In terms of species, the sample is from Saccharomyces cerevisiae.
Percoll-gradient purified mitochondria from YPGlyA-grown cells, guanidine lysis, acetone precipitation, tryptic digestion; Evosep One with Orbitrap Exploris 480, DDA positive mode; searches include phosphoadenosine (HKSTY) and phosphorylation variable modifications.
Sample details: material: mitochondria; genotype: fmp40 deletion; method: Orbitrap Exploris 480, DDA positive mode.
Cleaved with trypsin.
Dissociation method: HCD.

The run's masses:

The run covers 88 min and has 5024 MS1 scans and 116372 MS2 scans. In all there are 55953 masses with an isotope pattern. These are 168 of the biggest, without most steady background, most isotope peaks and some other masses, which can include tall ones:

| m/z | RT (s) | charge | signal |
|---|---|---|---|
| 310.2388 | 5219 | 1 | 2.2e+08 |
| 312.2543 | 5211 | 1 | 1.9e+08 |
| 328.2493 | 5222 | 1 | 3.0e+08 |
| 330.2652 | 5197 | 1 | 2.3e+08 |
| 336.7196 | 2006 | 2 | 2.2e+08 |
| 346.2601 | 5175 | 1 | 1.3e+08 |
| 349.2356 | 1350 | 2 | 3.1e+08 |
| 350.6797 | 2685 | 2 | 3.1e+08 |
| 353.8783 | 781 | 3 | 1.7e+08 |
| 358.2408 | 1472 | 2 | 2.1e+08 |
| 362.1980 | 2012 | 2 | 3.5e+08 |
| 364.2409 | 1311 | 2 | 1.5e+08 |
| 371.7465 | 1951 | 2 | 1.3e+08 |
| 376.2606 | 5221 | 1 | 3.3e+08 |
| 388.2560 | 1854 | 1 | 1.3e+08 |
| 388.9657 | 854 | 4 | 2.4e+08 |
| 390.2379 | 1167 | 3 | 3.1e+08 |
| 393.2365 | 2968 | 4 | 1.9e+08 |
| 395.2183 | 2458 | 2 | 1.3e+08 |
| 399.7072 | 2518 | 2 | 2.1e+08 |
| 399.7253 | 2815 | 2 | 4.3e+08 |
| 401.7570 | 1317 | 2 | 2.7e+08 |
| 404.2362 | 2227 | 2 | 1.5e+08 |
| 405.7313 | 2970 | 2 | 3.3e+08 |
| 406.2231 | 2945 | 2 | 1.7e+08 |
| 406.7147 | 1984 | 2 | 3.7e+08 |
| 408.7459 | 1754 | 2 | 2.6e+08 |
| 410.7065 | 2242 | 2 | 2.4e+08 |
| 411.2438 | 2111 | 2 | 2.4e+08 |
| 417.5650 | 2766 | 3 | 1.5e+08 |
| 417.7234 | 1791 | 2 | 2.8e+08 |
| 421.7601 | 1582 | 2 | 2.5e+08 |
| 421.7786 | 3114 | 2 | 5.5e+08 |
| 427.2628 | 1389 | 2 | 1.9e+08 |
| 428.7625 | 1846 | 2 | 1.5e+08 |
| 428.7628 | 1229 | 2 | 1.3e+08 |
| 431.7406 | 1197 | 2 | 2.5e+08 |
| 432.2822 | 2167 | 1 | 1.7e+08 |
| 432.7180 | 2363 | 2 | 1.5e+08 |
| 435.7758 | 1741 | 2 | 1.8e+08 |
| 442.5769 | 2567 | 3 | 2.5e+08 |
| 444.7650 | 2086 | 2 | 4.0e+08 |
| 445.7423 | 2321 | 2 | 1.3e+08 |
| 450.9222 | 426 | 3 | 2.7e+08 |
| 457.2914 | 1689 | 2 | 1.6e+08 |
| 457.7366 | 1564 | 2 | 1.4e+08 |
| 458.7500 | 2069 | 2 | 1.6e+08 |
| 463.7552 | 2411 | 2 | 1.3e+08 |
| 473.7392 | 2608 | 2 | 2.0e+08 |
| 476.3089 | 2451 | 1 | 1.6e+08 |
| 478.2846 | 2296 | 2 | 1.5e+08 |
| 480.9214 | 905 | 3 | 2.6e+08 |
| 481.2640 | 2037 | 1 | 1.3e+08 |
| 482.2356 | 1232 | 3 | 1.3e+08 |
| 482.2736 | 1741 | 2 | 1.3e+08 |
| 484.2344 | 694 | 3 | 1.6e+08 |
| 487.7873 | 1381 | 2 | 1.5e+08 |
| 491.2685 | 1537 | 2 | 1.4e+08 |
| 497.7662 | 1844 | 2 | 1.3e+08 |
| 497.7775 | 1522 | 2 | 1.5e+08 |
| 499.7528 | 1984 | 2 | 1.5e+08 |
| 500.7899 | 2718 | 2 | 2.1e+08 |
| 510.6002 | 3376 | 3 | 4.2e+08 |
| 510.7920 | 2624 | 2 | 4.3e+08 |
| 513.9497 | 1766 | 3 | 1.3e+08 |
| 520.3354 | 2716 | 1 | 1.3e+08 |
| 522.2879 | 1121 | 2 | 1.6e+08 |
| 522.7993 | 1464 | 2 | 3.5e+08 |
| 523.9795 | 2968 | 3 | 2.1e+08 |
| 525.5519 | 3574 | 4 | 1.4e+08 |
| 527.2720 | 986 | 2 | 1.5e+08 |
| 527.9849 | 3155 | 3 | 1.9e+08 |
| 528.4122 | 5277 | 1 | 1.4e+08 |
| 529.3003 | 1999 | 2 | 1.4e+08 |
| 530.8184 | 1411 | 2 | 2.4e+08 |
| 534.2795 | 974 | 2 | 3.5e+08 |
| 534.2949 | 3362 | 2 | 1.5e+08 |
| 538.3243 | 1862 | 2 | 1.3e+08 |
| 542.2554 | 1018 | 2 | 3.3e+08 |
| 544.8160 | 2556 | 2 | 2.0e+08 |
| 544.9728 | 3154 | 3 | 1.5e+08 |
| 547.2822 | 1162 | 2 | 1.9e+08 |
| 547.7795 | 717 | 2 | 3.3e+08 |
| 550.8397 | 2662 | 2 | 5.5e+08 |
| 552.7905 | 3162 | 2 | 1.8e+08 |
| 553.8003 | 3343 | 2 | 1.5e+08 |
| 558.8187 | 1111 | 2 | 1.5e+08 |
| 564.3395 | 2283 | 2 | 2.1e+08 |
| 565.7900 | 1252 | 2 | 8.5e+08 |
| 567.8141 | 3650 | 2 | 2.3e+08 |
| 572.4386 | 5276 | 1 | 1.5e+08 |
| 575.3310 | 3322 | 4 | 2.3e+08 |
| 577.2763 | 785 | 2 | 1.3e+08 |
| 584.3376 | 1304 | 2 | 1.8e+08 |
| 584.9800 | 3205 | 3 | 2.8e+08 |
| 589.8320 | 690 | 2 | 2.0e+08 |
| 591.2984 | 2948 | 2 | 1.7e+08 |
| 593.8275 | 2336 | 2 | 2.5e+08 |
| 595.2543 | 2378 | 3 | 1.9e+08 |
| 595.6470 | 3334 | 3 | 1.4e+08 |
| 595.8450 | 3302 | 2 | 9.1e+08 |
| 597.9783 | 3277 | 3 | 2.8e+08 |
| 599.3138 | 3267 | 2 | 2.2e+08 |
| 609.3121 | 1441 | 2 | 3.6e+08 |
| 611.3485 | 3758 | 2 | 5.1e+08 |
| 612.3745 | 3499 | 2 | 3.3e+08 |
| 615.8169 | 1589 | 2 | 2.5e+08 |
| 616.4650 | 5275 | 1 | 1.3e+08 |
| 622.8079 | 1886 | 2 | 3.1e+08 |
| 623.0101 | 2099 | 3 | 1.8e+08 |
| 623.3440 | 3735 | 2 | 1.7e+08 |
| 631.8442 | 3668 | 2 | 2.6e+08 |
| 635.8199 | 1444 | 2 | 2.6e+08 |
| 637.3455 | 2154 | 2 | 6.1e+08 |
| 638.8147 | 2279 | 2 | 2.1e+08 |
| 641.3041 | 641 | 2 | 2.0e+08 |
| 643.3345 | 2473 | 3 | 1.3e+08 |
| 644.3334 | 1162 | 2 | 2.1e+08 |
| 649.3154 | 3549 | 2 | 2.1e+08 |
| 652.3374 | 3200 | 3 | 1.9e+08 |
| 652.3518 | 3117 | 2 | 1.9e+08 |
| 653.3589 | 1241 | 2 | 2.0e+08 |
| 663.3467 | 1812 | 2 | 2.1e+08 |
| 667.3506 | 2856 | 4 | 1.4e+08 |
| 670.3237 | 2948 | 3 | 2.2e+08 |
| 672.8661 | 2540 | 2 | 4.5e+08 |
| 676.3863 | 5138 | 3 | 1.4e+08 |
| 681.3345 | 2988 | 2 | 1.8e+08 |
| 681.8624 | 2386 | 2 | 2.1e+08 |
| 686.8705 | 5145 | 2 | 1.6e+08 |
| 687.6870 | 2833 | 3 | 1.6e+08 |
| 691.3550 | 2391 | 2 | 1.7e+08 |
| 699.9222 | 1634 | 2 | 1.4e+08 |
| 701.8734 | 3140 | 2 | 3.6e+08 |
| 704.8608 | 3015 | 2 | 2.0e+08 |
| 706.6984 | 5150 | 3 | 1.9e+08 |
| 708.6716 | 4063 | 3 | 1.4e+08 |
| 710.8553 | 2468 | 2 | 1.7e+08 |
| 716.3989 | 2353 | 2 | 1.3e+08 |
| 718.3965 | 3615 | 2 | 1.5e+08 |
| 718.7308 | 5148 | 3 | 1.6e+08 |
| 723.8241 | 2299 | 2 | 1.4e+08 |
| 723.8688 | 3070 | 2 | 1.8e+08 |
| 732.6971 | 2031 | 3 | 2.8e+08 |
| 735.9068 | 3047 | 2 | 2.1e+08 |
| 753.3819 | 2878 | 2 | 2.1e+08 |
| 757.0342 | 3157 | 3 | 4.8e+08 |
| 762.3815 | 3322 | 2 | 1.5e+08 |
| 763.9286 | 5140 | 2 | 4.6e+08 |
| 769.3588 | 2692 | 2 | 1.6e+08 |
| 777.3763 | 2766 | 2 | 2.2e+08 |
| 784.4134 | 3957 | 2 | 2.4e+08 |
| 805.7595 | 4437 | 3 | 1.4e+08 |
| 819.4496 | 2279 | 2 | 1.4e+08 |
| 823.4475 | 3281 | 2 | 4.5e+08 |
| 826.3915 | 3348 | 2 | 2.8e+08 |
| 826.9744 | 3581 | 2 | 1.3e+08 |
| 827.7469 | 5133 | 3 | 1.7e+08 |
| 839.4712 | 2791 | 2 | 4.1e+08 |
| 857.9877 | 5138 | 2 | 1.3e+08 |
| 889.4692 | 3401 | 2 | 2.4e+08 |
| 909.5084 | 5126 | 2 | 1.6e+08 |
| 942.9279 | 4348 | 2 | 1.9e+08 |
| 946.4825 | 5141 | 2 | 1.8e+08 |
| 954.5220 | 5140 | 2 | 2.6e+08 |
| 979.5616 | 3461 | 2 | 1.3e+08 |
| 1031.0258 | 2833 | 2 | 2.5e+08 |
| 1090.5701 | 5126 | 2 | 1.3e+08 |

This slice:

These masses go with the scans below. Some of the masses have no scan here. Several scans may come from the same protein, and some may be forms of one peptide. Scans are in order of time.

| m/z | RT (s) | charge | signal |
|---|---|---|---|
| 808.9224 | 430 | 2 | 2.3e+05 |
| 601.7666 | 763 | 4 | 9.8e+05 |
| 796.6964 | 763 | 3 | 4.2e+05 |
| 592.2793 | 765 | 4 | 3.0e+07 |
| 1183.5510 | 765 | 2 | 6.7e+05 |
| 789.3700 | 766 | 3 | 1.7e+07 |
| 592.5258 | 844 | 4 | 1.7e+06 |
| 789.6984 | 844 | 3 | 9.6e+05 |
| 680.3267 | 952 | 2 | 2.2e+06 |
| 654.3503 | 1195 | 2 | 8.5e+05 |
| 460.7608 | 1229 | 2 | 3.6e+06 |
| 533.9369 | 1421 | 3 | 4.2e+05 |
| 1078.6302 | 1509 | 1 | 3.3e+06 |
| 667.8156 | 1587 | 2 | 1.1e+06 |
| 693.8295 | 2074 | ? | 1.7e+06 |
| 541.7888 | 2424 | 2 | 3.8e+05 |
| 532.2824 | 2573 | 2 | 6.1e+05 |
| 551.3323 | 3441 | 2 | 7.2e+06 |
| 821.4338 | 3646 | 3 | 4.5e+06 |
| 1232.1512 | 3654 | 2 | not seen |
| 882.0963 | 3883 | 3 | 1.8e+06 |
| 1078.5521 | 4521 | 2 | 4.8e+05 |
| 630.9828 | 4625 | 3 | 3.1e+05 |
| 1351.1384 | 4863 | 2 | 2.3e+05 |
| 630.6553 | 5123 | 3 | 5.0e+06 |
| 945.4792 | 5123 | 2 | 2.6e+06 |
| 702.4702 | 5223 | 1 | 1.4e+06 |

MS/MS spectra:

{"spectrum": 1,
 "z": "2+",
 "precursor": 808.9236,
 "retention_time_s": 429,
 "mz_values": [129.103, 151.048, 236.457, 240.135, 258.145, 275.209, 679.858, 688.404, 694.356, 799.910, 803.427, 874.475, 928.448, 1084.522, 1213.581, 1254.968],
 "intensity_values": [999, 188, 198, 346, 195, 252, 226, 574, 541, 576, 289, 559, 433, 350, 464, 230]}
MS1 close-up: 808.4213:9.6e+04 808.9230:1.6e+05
Likeliest peptide: KEEQNIADGVEQKK with an M+1 precursor, probability 0.99
Source protein: Protein ZEO1 (ZEO1, Q08245)
Fragment matches: y1-H2O+ = 129.10, p-NH3++ = 799.91, y6+ = 688.40, y8+ = 874.48, b11+ = 1213.58, b8+ = 928.45, b10+ = 1084.52, b2-H2O+ = 240.14, y7+ = 803.43, y2+ = 275.21, y12++ = 679.86, b2+ = 258.15

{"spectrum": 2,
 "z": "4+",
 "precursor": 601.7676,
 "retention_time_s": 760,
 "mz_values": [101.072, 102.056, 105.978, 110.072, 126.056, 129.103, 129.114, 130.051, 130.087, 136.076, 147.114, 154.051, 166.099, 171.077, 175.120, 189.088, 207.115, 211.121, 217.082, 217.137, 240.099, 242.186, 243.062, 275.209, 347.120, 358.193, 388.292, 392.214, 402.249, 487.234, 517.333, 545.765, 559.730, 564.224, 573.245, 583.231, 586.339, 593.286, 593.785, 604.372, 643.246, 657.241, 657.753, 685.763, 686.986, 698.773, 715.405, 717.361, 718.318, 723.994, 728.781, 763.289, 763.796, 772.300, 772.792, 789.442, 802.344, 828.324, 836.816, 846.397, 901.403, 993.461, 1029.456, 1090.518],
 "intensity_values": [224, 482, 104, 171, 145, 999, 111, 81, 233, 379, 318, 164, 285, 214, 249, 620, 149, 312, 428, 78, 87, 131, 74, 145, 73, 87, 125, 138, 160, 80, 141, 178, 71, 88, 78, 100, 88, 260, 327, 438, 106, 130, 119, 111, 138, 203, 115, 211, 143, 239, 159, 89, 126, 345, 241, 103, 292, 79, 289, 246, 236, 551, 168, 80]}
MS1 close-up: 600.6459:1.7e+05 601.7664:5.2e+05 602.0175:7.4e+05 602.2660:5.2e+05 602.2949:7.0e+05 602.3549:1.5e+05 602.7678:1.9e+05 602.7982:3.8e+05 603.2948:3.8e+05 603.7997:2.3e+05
Likeliest peptide: SEESKENNEDLTEEQSEIKK with a potassium ion in place of a proton (+37.956 Da) (unlocalised), probability 0.90
Source protein: GrpE protein homolog, mitochondrial (MGE1, P38523)
Fragment matches: y1-H2O+ = 129.10, a2+ = 189.09, immonium E = 102.06, y5+ = 604.37, b2+ = 217.08, b13++ = 772.30, y1+ = 147.11, b14++ = 836.82, y1-NH3+ = 130.09, immonium Q = 101.07, b12-H2O++ = 698.77, y2+ = 275.21, y4+ = 517.33, y17+++ = 686.99, b11++ = 657.24, b13-H2O++ M+1 = 763.80, y3+ = 388.29, y6-NH3+ = 715.41, b13-H2O++ = 763.29

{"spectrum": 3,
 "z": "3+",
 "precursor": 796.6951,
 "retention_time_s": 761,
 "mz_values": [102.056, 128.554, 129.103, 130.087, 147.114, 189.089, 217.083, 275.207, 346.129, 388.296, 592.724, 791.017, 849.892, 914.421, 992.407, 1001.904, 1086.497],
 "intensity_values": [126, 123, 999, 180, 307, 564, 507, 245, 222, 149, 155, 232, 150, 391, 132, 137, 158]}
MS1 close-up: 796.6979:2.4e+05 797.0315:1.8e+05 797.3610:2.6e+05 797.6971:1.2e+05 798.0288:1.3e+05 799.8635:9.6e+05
Likeliest peptide: SEESKENNEDLTEEQSEIKK and a sodium ion in place of a proton (+21.982 Da), position not fixed by the fragments, probability 0.40; else none of these, probability 0.60
Source protein: GrpE protein homolog, mitochondrial (MGE1, P38523), if the peptide is right
Fragment matches: y1-H2O+ = 129.10, a2+ = 189.09, b2+ = 217.08, y15++ = 914.42, y1+ = 147.11, y2+ = 275.21, p-NH3+++ = 791.02, b3+ = 346.13, y1-NH3+ = 130.09, y18++ = 1086.50, b10++ = 592.72, y14++ = 849.89, y3+ = 388.30, b17-NH3++ = 992.41, immonium E = 102.06

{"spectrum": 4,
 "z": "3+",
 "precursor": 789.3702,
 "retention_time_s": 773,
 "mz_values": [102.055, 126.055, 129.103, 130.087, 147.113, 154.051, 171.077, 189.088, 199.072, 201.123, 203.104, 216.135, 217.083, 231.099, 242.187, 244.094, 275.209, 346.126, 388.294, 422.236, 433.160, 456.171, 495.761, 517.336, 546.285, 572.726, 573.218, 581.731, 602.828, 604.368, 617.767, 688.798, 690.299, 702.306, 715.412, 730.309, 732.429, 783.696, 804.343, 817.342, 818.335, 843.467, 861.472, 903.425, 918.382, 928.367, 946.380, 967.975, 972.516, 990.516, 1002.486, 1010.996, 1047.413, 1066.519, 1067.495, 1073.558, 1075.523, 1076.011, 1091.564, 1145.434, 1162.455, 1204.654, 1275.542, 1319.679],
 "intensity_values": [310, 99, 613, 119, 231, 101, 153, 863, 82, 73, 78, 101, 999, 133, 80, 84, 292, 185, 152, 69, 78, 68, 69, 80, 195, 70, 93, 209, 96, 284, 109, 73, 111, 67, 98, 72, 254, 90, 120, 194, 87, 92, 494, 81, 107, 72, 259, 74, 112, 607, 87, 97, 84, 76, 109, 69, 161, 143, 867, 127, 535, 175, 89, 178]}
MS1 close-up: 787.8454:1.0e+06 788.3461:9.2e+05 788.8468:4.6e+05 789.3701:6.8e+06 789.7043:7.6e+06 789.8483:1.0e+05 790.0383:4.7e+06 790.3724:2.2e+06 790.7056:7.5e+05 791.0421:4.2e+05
Compared with scan 2, the neutral mass is about 37.95 Da lighter. Shared peaks include that scan's b2+, y1+, y2+, y3+, y4+ and y5+.
Likeliest peptide: SEESKENNEDLTEEQSEIKK, probability 0.99
Source protein: GrpE protein homolog, mitochondrial (MGE1, P38523)
Fragment matches: b2+ = 217.08, y9+ = 1091.56, a2+ = 189.09, y1-H2O+ = 129.10, y8+ = 990.52, b10+ = 1162.46, y7+ = 861.47, immonium E = 102.06, y2+ = 275.21, y5+ = 604.37, y6+ = 732.43, y1+ = 147.11, b10++ = 581.73, y9++ = 546.29, b3+ = 346.13, y11+ = 1319.68, y10+ = 1204.65, y18++ = 1075.52, y3+ = 388.29, internal TE = 231.10, b10-NH3+ = 1145.43, b7+ = 804.34, y1-NH3+ = 130.09, b6+ = 690.30, b8+ = 918.38, internal SK = 216.14, y17++ = 1011.00, y10++ = 602.83, b10-NH3++ = 573.22, y7-H2O+ = 843.47, p-NH3+++ = 783.70, b11+ = 1275.54, y17-NH3++ = 1002.49, internal EN = 244.09, b2-H2O+ = 199.07, y15++ = 903.43, y4+ = 517.34, internal IK = 242.19, b4+ = 433.16, internal TE-CO = 203.10, y18-H2O++ = 1066.52, b12++ = 688.80, b10-H2O++ = 572.73, y8++ = 495.76, y9-H2O+ = 1073.56, y7-H2O++ = 422.24

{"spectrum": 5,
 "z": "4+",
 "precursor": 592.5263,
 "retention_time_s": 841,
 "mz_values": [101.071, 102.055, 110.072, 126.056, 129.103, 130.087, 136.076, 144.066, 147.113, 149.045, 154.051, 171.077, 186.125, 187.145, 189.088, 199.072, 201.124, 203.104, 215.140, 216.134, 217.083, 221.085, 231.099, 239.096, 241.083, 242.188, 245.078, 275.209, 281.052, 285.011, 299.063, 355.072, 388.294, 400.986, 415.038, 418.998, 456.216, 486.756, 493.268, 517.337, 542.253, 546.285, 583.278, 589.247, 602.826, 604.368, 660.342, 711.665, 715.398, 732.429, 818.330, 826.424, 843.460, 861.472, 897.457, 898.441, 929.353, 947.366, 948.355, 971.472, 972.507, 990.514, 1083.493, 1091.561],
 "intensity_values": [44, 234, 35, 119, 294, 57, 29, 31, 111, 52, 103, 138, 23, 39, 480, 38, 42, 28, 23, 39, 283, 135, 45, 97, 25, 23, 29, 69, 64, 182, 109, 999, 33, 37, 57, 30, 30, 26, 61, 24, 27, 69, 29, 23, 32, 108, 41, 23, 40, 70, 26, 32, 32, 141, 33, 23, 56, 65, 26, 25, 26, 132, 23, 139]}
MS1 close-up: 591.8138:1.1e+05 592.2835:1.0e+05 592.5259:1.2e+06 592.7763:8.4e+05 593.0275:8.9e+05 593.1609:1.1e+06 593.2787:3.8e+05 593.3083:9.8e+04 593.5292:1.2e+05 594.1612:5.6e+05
Likeliest peptide: SEESKENN[Deamidated]EDLTEEQSEIKK, probability 0.45; else SEESKEN[Deamidated]NEDLTEEQSEIKK, probability 0.45
Source protein: GrpE protein homolog, mitochondrial (MGE1, P38523)
Fragment matches for the leading candidate: a2+ = 189.09, y1-H2O+ = 129.10, b2+ = 217.08, immonium E = 102.06, y7+ = 861.47, y9+ = 1091.56, y8+ = 990.51, y1+ = 147.11, y5+ = 604.37, y6+ = 732.43, y2+ = 275.21, y9++ = 546.29, y1-NH3+ = 130.09, immonium Q = 101.07, y11++ = 660.34, y6-NH3+ = 715.40, b2-H2O+ = 199.07, y3+ = 388.29, y10++ = 602.83, y7-H2O+ = 843.46, b14++ = 818.33, y8-H2O++ = 486.76, y8-H2O+ = 972.51, y4+ = 517.34

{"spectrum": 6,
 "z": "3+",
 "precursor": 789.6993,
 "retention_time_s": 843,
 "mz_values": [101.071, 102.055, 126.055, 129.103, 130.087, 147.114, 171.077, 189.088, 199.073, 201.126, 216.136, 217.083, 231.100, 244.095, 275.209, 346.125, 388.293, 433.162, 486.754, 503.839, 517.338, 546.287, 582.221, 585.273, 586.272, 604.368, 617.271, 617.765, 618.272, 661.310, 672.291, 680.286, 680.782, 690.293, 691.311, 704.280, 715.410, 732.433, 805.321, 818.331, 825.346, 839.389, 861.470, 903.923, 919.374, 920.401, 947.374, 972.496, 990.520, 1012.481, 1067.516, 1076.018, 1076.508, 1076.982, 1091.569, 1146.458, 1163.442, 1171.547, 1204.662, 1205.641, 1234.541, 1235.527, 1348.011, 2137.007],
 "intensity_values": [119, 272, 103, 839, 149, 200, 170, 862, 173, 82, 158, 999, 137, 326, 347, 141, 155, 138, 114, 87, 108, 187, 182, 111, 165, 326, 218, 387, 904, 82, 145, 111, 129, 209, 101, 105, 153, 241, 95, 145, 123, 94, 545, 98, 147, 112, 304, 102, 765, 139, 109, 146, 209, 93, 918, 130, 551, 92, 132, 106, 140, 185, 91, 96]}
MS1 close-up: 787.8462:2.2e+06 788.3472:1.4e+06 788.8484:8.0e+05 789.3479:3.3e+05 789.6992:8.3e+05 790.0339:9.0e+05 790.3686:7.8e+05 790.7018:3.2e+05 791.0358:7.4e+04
Compared with scan 4, this peptide measures about 0.99 Da heavier. Recurring here: that scan's y4+, y5+, y6+, y7+, y8+, y9+, y9++ and y10+. Shifted by that mass, divided by the ion's charge: scan 4's b7+ to 805.32, b8+ to 919.37, b10+ to 1163.44, b10++ to 582.22, y15++ to 903.92.
Likeliest peptide: SEESKEN[Deamidated]NEDLTEEQSEIKK, probability 0.70; else SEESKENN[Deamidated]EDLTEEQSEIKK, probability 0.25
Source protein: GrpE protein homolog, mitochondrial (MGE1, P38523)
Fragment matches for the leading candidate: b2+ = 217.08, y9+ = 1091.57, a2+ = 189.09, y1-H2O+ = 129.10, y8+ = 990.52, b10+ = 1163.44, y7+ = 861.47, y2+ = 275.21, internal NE = 244.10, y5+ = 604.37, immonium E = 102.06, y6+ = 732.43, b6+ = 690.29, y1+ = 147.11, y9++ = 546.29, b10++ = 582.22, b2-H2O+ = 199.07, internal SK = 216.14, y3+ = 388.29, y6-NH3+ = 715.41, y1-NH3+ = 130.09, b8+ = 919.37, y18++ = 1076.02, b14++ = 818.33, b6-H2O+ = 672.29, b3+ = 346.13, b4+ = 433.16, internal TE = 231.10, y10+ = 1204.66, b12-NH3++ = 680.78, immonium Q = 101.07, y8-H2O++ = 486.75, b12-H2O++ = 680.29, y4+ = 517.34, y8-H2O+ = 972.50, y15++ = 903.92, b7+ = 805.32, y14++ = 839.39

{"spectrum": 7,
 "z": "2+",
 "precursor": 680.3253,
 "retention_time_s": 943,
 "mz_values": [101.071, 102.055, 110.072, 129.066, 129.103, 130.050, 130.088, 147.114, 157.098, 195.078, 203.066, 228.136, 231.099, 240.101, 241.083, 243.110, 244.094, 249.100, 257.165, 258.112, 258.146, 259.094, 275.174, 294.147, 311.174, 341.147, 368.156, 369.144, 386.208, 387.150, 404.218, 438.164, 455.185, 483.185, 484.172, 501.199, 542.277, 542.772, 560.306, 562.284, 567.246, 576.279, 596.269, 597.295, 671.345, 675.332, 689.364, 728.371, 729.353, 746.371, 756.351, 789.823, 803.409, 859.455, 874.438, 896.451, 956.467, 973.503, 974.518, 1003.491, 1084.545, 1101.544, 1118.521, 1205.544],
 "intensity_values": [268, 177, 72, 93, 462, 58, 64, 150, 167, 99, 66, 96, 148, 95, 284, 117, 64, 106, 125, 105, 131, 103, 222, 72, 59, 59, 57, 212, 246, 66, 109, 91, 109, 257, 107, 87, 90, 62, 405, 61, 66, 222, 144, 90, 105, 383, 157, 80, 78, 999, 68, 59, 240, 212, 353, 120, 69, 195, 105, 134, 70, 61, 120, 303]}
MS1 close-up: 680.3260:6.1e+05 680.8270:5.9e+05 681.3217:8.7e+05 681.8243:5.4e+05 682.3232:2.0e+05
Likeliest peptide: EEQNIADGVEQK, probability 0.99
Source protein: Protein ZEO1 (ZEO1, Q08245)
Fragment matches: y7+ = 746.37, y1-H2O+ = 129.10, y5+ = 560.31, y6+ = 675.33, b2-H2O+ = 241.08, immonium Q = 101.07, b4-H2O+ = 483.19, y3-H2O+ = 386.21, y2+ = 275.17, b3-H2O+ = 369.14, y8+ = 859.46, y9+ = 973.50, a1+ = 102.06, internal GV = 157.10, y1+ = 147.11, a2+ = 231.10, b5-H2O+ = 596.27, y2-NH3+ = 258.15, y2-H2O+ = 257.17, internal QN = 243.11, y3+ = 404.22, b4-NH3+ = 484.17, internal EQ = 258.11, b2+ = 259.09, internal NI = 228.14, internal EQ-H2O = 240.10, y10-H2O++ = 542.28, b4+ = 501.20, y7-H2O+ = 728.37, y7-NH3+ = 729.35, y10-NH3+ = 1084.55, y9-NH3+ = 956.47, b3+ = 387.15, internal ADG = 244.09, y1-NH3+ = 130.09, y10-NH3++ = 542.77, y10+ = 1101.54

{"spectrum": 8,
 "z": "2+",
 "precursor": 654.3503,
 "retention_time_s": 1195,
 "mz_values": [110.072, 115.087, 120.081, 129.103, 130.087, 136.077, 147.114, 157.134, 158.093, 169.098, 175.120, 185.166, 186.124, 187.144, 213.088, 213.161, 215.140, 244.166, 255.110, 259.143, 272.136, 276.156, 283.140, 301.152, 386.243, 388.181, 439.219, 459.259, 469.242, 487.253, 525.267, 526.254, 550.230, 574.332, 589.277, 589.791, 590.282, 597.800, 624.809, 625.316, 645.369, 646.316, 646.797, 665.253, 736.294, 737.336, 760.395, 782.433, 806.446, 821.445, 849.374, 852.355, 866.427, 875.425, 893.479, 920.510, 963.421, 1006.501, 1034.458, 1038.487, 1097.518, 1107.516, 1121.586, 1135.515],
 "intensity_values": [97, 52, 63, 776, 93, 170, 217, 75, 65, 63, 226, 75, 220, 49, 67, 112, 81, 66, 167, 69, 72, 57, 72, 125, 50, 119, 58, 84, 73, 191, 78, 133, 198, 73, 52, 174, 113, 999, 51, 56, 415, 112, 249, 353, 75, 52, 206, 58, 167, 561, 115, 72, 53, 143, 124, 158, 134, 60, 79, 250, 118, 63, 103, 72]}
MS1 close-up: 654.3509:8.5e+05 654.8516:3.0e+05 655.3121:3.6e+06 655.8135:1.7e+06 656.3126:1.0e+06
Likeliest peptide: SN[Deamidated]GKVPVVSYEK, probability 0.95
Source protein: Leucine--tRNA ligase, mitochondrial (NAM2, P11325)
Fragment matches: y1-H2O+ = 129.10, y7+ = 821.45, y1+ = 147.11, b5+ = 487.25, immonium Y = 136.08, y8+ = 920.51, y4+ = 526.25, internal N[Deamidated]GK = 301.15, b4+ = 388.18, y1-NH3+ = 130.09, a5+ = 459.26, b5-H2O+ = 469.24, y3+ = 439.22, b8+ = 782.43, y2+ = 276.16, y5+ = 625.32

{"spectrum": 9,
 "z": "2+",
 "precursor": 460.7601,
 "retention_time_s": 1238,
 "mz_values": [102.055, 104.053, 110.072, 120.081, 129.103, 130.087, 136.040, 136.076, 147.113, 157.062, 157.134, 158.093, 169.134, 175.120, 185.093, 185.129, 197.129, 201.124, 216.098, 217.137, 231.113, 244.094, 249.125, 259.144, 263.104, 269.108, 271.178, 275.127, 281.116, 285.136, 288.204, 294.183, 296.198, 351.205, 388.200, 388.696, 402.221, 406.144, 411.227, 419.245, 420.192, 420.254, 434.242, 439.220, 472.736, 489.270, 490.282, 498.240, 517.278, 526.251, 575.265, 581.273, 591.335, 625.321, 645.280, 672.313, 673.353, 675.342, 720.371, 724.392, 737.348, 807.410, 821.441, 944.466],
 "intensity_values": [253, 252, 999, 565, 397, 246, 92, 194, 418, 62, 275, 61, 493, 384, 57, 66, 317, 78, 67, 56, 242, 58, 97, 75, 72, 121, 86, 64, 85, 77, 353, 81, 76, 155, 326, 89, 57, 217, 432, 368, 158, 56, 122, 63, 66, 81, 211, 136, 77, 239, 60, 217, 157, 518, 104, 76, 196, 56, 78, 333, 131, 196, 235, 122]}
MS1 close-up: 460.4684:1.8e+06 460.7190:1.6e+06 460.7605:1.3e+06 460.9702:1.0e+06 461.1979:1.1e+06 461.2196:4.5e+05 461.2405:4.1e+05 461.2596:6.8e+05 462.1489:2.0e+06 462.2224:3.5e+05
Compared with scan 8, this peptide measures about 387.18 Da lighter. Shared peaks include that scan's y1+, y3+, y4+, y5+ and y7+.
Likeliest peptide: VPVVSYEK, probability 0.99
Source protein: Leucine--tRNA ligase, mitochondrial (NAM2, P11325)
Fragment matches: y5+ = 625.32, a2+ = 169.13, y7++ = 411.23, y1+ = 147.11, y1-H2O+ = 129.10, y6+ = 724.39, b2+ = 197.13, immonium E = 102.06, y1-NH3+ = 130.09, y4+ = 526.25, y7+ = 821.44, immonium Y = 136.08, b3+ = 296.20, y3+ = 439.22, y7-H2O++ = 402.22, internal PVVSYE = 675.34
Probable second peptide in the scan: NEVFHMHHSETAMLR, 4+, precursor 460.47. Ions: y1+ = 175.12, b2+ = 244.09, y2+ = 288.20, y3+ = 419.25, y4+ = 490.28, y5+ = 591.34, y6+ = 720.37, y7+ = 807.41, y8+ = 944.47

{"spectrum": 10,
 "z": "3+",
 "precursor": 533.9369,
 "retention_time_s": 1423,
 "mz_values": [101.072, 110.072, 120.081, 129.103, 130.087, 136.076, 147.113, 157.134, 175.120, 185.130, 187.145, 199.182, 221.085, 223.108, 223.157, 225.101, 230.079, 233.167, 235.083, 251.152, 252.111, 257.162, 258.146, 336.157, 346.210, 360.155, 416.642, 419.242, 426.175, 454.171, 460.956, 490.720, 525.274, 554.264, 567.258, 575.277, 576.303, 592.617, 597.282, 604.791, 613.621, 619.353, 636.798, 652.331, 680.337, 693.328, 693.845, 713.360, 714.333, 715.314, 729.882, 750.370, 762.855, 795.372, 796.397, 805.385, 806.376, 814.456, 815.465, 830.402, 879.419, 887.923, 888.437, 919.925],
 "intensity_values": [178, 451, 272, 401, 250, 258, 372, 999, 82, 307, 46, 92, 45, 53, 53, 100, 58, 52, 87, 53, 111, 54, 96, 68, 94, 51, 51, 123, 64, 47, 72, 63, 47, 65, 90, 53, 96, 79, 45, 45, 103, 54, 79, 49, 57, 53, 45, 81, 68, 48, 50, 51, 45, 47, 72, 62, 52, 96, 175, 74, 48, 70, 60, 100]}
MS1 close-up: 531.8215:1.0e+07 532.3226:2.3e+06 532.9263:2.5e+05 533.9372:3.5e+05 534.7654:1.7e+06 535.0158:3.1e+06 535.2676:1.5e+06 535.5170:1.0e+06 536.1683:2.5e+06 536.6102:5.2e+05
Likeliest peptide: not identified

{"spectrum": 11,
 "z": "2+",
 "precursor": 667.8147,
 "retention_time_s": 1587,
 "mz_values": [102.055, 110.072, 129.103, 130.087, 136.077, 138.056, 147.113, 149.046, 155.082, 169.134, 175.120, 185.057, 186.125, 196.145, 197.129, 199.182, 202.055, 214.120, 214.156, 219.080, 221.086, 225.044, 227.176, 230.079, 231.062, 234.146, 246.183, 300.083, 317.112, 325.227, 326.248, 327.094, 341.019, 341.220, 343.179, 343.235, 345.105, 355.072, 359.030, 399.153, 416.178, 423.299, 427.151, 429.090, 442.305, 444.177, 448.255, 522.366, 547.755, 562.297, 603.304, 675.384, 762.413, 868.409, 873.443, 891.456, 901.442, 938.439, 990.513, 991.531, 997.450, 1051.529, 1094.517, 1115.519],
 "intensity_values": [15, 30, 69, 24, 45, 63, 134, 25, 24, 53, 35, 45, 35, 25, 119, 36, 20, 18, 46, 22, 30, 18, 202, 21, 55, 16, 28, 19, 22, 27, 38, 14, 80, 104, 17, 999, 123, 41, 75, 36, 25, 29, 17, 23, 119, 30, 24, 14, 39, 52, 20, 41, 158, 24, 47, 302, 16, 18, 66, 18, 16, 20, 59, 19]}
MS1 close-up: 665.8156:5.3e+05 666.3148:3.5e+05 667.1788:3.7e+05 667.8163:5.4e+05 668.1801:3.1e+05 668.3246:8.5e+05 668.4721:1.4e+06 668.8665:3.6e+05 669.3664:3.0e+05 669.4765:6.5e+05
Likeliest peptide: N[Deamidated]DNVESLNSSVR, probability 0.75; else NDN[Deamidated]VESLNSSVR, probability 0.20
Source protein: Large ribosomal subunit protein mL43 (MRPL51, Q06090)
Fragment matches for the leading candidate: y8+ = 891.46, y7+ = 762.41, b3+ = 345.11, b2+ = 231.06, y5+ = 562.30, y8-H2O+ = 873.44, y6+ = 675.38, y1+ = 175.12, b4+ = 444.18, a4+ = 416.18, y4+ = 448.26, a3+ = 317.11, b4-NH3+ = 427.15, immonium E = 102.06, b3-H2O+ = 327.09

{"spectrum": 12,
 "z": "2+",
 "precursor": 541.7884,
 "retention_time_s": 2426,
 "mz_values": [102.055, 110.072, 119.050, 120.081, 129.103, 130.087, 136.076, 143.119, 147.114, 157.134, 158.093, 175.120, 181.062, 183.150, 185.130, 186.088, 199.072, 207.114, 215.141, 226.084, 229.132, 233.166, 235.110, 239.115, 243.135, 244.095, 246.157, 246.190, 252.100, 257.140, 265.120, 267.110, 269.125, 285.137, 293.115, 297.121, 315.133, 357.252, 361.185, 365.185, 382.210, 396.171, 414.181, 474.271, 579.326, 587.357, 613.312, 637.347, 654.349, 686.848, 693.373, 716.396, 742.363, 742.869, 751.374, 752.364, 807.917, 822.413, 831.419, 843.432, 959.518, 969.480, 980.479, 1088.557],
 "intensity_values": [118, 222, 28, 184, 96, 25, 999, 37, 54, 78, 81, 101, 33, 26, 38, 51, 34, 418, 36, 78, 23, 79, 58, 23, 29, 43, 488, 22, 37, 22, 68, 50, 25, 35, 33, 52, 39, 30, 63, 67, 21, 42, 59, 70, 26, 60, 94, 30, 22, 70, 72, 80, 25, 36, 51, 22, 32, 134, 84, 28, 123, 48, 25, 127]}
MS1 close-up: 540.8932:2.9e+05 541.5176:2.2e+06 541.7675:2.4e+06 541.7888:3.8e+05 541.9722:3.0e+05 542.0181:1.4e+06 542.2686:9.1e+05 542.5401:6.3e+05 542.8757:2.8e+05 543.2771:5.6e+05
Likeliest peptide: LFENGLAYR, probability 0.98
Source protein: Leucine--tRNA ligase, mitochondrial (NAM2, P11325)
Fragment matches: immonium Y = 136.08, immonium F = 120.08, y7+ = 822.41, immonium E = 102.06, y1+ = 175.12, y1-NH3+ = 158.09, a2+ = 233.17, y6+ = 693.37, y8+ = 969.48, y5+ = 579.33

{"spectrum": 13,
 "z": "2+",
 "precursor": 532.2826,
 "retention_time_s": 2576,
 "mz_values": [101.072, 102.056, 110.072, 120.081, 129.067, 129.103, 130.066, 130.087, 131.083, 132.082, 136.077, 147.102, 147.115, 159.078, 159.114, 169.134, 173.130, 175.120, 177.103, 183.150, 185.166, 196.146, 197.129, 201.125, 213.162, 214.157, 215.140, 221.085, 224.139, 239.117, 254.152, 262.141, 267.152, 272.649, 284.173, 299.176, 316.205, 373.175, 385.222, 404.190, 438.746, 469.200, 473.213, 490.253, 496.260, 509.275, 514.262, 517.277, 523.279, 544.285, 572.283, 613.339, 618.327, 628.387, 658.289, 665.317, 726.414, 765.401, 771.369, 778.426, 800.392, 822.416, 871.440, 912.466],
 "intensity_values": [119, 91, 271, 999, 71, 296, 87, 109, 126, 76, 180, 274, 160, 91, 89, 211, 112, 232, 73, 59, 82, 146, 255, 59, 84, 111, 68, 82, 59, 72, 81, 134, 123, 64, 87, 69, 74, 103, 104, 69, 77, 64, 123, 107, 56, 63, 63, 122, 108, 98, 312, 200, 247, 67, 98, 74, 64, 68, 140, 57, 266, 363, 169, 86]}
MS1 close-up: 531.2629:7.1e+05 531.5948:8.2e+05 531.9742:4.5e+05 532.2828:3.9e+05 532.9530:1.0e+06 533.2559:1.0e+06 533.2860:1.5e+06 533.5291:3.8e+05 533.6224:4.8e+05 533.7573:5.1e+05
Likeliest peptide: QLGFTLNDR, probability 0.99
Source protein: GrpE protein homolog, mitochondrial (MGE1, P38523)
Fragment matches: immonium F = 120.08, y7+ = 822.42, y5+ = 618.33, y1+ = 175.12, b8-H2O+ = 871.44, y4+ = 517.28, a1+ = 101.07, a2+ = 214.16, p-H2O++ = 523.28, b3+ = 299.18, y3+ = 404.19, y6+ = 765.40, b2-H2O+ = 224.14

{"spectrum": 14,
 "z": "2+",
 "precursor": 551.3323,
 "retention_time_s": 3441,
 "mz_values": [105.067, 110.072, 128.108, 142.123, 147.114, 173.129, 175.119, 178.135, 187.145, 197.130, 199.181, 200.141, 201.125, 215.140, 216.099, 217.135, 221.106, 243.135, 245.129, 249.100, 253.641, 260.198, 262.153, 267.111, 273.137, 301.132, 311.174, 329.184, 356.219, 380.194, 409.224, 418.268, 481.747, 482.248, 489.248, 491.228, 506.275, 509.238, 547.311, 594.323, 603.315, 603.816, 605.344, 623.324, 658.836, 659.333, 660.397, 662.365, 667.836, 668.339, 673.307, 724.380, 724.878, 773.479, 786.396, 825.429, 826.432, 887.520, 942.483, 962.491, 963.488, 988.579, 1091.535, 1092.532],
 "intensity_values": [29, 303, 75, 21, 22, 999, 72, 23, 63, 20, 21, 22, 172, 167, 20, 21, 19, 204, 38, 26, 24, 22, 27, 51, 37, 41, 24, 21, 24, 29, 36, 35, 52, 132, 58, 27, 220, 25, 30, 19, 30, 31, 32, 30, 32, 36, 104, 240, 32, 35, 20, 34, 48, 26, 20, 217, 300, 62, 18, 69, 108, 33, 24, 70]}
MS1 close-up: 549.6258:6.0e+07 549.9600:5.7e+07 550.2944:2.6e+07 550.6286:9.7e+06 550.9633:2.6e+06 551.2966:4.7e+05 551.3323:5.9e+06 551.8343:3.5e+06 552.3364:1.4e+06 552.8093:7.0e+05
Likeliest peptide: LTNILESALK, probability 0.99
Source protein: Leucine--tRNA ligase, mitochondrial (NAM2, P11325)
Fragment matches: b2+ = 215.14, y6+ = 660.40, a2+ = 187.15, y8+ = 887.52, y4+ = 418.27, y9+ = 988.58, y5+ = 547.31, y7+ = 773.48, b3-H2O+ = 311.17, y1+ = 147.11, y2+ = 260.20, b3+ = 329.18, b2-H2O+ = 197.13

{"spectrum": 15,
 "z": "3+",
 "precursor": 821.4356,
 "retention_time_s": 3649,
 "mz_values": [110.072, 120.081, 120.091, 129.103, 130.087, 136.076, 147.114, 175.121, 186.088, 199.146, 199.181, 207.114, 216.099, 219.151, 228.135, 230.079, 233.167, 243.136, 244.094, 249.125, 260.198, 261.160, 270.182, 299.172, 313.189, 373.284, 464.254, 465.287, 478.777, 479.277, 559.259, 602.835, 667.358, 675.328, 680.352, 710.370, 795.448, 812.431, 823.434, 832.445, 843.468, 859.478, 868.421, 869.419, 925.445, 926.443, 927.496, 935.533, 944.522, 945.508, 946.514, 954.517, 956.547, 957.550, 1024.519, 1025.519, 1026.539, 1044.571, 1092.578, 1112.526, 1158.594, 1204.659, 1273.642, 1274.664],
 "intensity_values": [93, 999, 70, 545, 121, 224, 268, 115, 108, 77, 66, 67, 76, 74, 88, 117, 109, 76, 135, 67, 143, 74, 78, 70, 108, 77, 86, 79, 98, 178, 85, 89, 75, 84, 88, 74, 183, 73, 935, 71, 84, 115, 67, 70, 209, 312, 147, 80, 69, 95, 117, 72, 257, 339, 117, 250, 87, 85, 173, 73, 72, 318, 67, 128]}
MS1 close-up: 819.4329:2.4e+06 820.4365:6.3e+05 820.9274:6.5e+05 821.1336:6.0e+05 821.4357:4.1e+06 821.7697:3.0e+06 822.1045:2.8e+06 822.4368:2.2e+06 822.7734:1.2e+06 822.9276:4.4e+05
Likeliest peptide: FLKPDELTFVNDSPDGNTVIIK, probability 0.90
Source protein: Leucine--tRNA ligase, mitochondrial (NAM2, P11325)
Fragment matches: immonium F = 120.08, y1-H2O+ = 129.10, y1+ = 147.11, y9+ = 956.55, y20-H2O++ = 1092.58, b8-NH3+ = 927.50, y2+ = 260.20, y1-NH3+ = 130.09, a2+ = 233.17, y9++ = 478.78, b7+ = 843.47, y3+ = 373.28, b12++ = 710.37, b2+ = 261.16, b8+ = 944.52

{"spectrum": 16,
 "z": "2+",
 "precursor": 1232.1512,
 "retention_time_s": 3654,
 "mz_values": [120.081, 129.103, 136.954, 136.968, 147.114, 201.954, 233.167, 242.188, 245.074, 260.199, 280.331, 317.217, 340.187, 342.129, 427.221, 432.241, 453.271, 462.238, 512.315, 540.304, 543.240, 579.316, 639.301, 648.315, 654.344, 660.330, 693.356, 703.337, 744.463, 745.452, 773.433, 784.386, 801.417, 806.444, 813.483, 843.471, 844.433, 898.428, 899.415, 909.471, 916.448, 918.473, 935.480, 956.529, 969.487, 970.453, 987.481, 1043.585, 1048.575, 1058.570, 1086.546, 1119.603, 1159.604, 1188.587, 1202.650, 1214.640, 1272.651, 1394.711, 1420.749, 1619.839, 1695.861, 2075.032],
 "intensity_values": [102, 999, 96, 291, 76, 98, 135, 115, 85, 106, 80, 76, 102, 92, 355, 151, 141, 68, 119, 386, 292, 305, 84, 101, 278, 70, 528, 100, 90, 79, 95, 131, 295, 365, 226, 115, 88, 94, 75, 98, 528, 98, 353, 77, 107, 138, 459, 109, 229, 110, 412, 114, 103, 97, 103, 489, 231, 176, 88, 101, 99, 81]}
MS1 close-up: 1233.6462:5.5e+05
Likeliest peptide: FLKPDELTFVNDSPDGNTVIIK with an M+1 precursor, probability 0.85; else none of these, probability 0.15
Source protein: Leucine--tRNA ligase, mitochondrial (NAM2, P11325)
Fragment matches: y1-H2O+ = 129.10, b18-NH3++ = 987.48, y15-H2O++ = 801.42, y12+ = 1272.65, a2+ = 233.17, b7+ = 843.47, y2-H2O+ = 242.19, y10+ = 1043.59, y2+ = 260.20, immonium F = 120.08, y15+ = 1619.84, y7+ = 744.46, y9+ = 956.53, y1+ = 147.11

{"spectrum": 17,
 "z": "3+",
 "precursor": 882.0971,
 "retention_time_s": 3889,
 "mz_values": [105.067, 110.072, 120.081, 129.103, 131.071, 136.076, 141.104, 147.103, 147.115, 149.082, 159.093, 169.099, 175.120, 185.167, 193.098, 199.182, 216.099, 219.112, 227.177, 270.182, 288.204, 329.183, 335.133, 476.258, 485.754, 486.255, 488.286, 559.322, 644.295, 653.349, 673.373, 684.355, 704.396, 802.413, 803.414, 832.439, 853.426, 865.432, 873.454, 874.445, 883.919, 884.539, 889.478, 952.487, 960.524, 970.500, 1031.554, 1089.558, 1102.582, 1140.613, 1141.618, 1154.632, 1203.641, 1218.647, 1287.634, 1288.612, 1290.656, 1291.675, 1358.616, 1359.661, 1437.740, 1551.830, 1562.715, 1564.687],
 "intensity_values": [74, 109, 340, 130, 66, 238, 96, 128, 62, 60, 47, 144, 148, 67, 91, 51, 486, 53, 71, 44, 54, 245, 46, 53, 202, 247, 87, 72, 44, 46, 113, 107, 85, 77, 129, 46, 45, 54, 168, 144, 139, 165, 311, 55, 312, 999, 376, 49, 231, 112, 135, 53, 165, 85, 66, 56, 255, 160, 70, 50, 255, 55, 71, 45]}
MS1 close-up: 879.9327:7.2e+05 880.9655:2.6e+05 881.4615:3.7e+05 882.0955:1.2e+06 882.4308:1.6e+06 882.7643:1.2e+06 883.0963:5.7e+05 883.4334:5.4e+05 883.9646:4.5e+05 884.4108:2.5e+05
Likeliest peptide: GYNVIHPM[Oxidation]GWDAFGLPAENAAIER, probability 0.90
Source protein: Leucine--tRNA ligase, mitochondrial (NAM2, P11325)
Fragment matches: y9+ = 970.50, immonium F = 120.08, y9++ M+1 = 486.26, immonium Y = 136.08, y9++ = 485.75, y8+ = 873.45, y1+ = 175.12, y11+ M+1 = 1141.62, y6+ = 673.37, y11+ = 1140.61, immonium H = 110.07, b6+ = 684.36, a2+ = 193.10, y4+ = 488.29, y7+ = 802.41, y5+ = 559.32, y9-H2O+ = 952.49, immonium W = 159.09, b3+ = 335.13

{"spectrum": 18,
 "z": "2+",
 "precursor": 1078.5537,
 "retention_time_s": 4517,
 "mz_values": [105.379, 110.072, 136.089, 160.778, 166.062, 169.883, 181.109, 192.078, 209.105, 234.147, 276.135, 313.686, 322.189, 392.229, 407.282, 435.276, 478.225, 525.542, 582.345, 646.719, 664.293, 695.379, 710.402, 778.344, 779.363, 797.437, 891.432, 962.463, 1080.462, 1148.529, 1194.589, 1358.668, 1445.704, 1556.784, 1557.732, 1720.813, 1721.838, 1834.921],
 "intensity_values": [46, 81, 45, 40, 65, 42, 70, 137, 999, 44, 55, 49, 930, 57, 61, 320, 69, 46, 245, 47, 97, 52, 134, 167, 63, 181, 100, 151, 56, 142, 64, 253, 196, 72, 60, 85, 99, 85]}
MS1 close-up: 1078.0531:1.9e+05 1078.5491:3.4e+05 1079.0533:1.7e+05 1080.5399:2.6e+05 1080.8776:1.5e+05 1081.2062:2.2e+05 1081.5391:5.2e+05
Likeliest peptide: AHILFQSPIADALNWDESK with an M+1 precursor, probability 0.99
Source protein: Leucine--tRNA ligase, mitochondrial (NAM2, P11325)
Fragment matches: b2+ = 209.11, b3+ = 322.19, b4+ = 435.28, y12+ = 1358.67, b5+ = 582.35, y13+ = 1445.70, b7+ = 797.44, y6+ = 778.34, y8+ = 962.46, y10+ = 1148.53, b6+ = 710.40, y7+ = 891.43, y5+ = 664.29, y15+ = 1720.81, immonium H = 110.07, a2+ = 181.11, a4+ = 407.28, internal FQ = 276.14, y2+ = 234.15

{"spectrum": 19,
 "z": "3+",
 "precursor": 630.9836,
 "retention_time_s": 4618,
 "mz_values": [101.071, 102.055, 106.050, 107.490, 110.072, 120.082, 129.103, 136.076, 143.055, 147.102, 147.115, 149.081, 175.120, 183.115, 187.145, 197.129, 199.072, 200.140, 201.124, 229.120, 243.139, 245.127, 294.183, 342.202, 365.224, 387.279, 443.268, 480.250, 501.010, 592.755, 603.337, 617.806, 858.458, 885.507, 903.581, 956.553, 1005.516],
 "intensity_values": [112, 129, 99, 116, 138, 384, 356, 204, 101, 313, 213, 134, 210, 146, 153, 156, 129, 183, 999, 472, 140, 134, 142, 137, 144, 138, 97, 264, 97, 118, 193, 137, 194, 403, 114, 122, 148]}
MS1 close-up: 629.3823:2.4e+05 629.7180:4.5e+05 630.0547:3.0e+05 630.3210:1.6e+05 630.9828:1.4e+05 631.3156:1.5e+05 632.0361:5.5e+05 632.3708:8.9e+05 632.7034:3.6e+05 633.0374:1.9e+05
Likeliest peptide: DLLESVDNFGHALN[Deamidated]AFK, probability 0.98
Source protein: GrpE protein homolog, mitochondrial (MGE1, P38523)
Fragment matches: a2+ = 201.12, b2+ = 229.12, immonium F = 120.08, y1-H2O+ = 129.10, y4+ = 480.25, y1+ = 147.12, y8+ = 858.46, y9+ = 1005.52, y3++ = 183.12, y3+ = 365.22, y2+ = 294.18, internal LE = 243.14, immonium H = 110.07, b3+ = 342.20, y11++ = 617.81, immonium E = 102.06

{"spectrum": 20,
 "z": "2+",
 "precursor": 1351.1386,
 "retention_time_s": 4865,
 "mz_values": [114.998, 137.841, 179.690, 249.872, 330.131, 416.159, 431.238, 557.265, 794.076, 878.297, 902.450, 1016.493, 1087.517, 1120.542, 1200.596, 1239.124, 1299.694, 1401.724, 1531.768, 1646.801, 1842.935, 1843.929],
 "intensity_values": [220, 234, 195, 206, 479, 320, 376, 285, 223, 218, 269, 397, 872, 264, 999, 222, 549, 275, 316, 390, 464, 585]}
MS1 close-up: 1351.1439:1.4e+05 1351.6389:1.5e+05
Likeliest peptide: EAEINWDPVDMTVLANEQVDAQGR with an M+1 precursor, probability 0.90
Source protein: Leucine--tRNA ligase, mitochondrial (NAM2, P11325)
Fragment matches: y11+ = 1200.60, y10+ = 1087.52, y17+ M+1 = 1843.93, y12+ = 1299.69, b3+ = 330.13, y17+ = 1842.94, y9+ = 1016.49, y15+ = 1646.80, y4+ = 431.24, internal NWD = 416.16, y14+ = 1531.77, b5+ = 557.27, y8+ = 902.45, y20-H2O++ = 1120.54

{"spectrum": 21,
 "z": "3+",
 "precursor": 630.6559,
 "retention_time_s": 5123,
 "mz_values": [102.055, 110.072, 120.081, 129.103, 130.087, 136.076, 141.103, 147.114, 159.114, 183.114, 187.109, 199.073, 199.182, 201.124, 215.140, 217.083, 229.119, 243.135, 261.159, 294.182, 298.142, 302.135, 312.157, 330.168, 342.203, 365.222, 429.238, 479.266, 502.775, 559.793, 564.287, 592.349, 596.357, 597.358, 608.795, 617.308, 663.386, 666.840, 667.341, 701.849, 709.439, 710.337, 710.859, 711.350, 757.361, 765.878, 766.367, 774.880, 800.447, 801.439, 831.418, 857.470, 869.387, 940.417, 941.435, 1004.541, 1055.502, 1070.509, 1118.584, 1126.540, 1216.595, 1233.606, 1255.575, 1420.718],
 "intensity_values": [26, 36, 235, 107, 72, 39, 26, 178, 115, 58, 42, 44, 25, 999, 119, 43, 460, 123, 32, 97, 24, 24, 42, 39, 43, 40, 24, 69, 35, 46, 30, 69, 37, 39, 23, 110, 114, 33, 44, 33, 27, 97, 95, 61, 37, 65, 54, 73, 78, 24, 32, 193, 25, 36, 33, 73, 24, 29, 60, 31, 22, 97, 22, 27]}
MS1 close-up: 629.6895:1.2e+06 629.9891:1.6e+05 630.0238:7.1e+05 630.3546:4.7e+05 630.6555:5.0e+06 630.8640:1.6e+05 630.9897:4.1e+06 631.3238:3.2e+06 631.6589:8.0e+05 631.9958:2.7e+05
Relative to scan 19, the neutral mass is about 0.98 Da lighter. Shared peaks include scan 19's b2+, b3+, y1+, y2+, y3+ and y3++. Moved by the same mass, divided by the ion's charge: scan 19's y4+ to 479.27, y8+ to 857.47, y9+ to 1004.54, y11++ to 617.31.
Likeliest peptide: DLLESVDNFGHALNAFK, probability 0.99
Source protein: GrpE protein homolog, mitochondrial (MGE1, P38523)
Fragment matches: a2+ = 201.12, b2+ = 229.12, immonium F = 120.08, y8+ = 857.47, y1+ = 147.11, internal LE = 243.14, internal LE-CO = 215.14, internal SV-CO = 159.11, y6+ = 663.39, y11++ = 617.31, y1-H2O+ = 129.10, y2+ = 294.18, y11+ = 1233.61, y7+ = 800.45, y14++ = 774.88, y9+ = 1004.54, y1-NH3+ = 130.09, y4+ = 479.27, y5+ = 592.35, y14-H2O++ = 765.88, y10+ = 1118.58, y3++ = 183.11, y14-NH3++ = 766.37, y10++ = 559.79, internal ES-H2O = 199.07, y12++ M+1 = 667.34, internal ES = 217.08, b3+ = 342.20, internal SV = 187.11, internal LES-H2O = 312.16, y3+ = 365.22, internal LES = 330.17, immonium H = 110.07, y9++ = 502.78, y13-NH3++ = 701.85, y12++ = 666.84, y15++ = 831.42, immonium E = 102.06, b8-NH3+ = 869.39, y8++ = 429.24, internal SVD = 302.14, y11-NH3++ = 608.80, y11-NH3+ = 1216.60

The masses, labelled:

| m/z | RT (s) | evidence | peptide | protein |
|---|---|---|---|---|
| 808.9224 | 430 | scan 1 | KEEQNIADGVEQKK with an M+1 precursor | ZEO1 |
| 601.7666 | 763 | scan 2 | SEESKENNEDLTEEQSEIKK and a potassium ion in place of a proton (+37.956 Da), position not fixed by the fragments | MGE1 |
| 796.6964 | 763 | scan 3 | SEESKENNEDLTEEQSEIKK plus a sodium ion in place of a proton (+21.982 Da), site not determined (only a guess) | MGE1, if the peptide is right |
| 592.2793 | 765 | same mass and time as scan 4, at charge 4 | SEESKENNEDLTEEQSEIKK | MGE1 |
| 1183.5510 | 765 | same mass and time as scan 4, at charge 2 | SEESKENNEDLTEEQSEIKK | MGE1 |
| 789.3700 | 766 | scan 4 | SEESKENNEDLTEEQSEIKK | MGE1 |
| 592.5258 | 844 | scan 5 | SEESKENN[Deamidated]EDLTEEQSEIKK (site uncertain) | MGE1 |
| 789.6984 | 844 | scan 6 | SEESKEN[Deamidated]NEDLTEEQSEIKK (site uncertain) | MGE1 |
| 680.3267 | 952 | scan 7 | EEQNIADGVEQK | ZEO1 |
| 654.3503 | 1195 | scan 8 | SN[Deamidated]GKVPVVSYEK | NAM2 |
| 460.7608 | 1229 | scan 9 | VPVVSYEK | NAM2 |
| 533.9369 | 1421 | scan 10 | not assigned | - |
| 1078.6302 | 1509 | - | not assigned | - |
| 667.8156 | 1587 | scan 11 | N[Deamidated]DNVESLNSSVR (site uncertain) | MRPL51 |
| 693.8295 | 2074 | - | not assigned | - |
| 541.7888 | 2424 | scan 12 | LFENGLAYR | NAM2 |
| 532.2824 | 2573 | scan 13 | QLGFTLNDR | MGE1 |
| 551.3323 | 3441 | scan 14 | LTNILESALK | NAM2 |
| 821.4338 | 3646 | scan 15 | FLKPDELTFVNDSPDGNTVIIK | NAM2 |
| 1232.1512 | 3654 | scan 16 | FLKPDELTFVNDSPDGNTVIIK with an M+1 precursor | NAM2 |
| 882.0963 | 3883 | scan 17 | GYNVIHPM[Oxidation]GWDAFGLPAENAAIER | NAM2 |
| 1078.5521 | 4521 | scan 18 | AHILFQSPIADALNWDESK with an M+1 precursor | NAM2 |
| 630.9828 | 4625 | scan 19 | DLLESVDNFGHALN[Deamidated]AFK | MGE1 |
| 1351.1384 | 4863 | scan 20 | EAEINWDPVDMTVLANEQVDAQGR with an M+1 precursor | NAM2 |
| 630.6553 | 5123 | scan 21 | DLLESVDNFGHALNAFK | MGE1 |
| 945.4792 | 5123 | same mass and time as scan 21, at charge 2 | DLLESVDNFGHALNAFK | MGE1 |
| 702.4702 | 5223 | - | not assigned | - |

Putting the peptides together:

- Scans 1 and 7: 2 peptides of Protein ZEO1 (ZEO1, Q08245). These scans cover residues 57-70 of its 113 residues.
- Scans 2, 4, 5, 6, 13, 19 and 21: 3 peptides of GrpE protein homolog, mitochondrial (MGE1, P38523). These scans cover residues 50-69, 120-136 and 205-213 of its 228 residues. Scan 3 may belong here too.
- Scans 8, 9, 12, 14, 15, 16, 17, 18 and 20: 8 peptides of Leucine--tRNA ligase, mitochondrial (NAM2, P11325). These scans cover residues 84-107, 157-165, 167-190, 613-646, 671-689 and 764-773 of its 894 residues.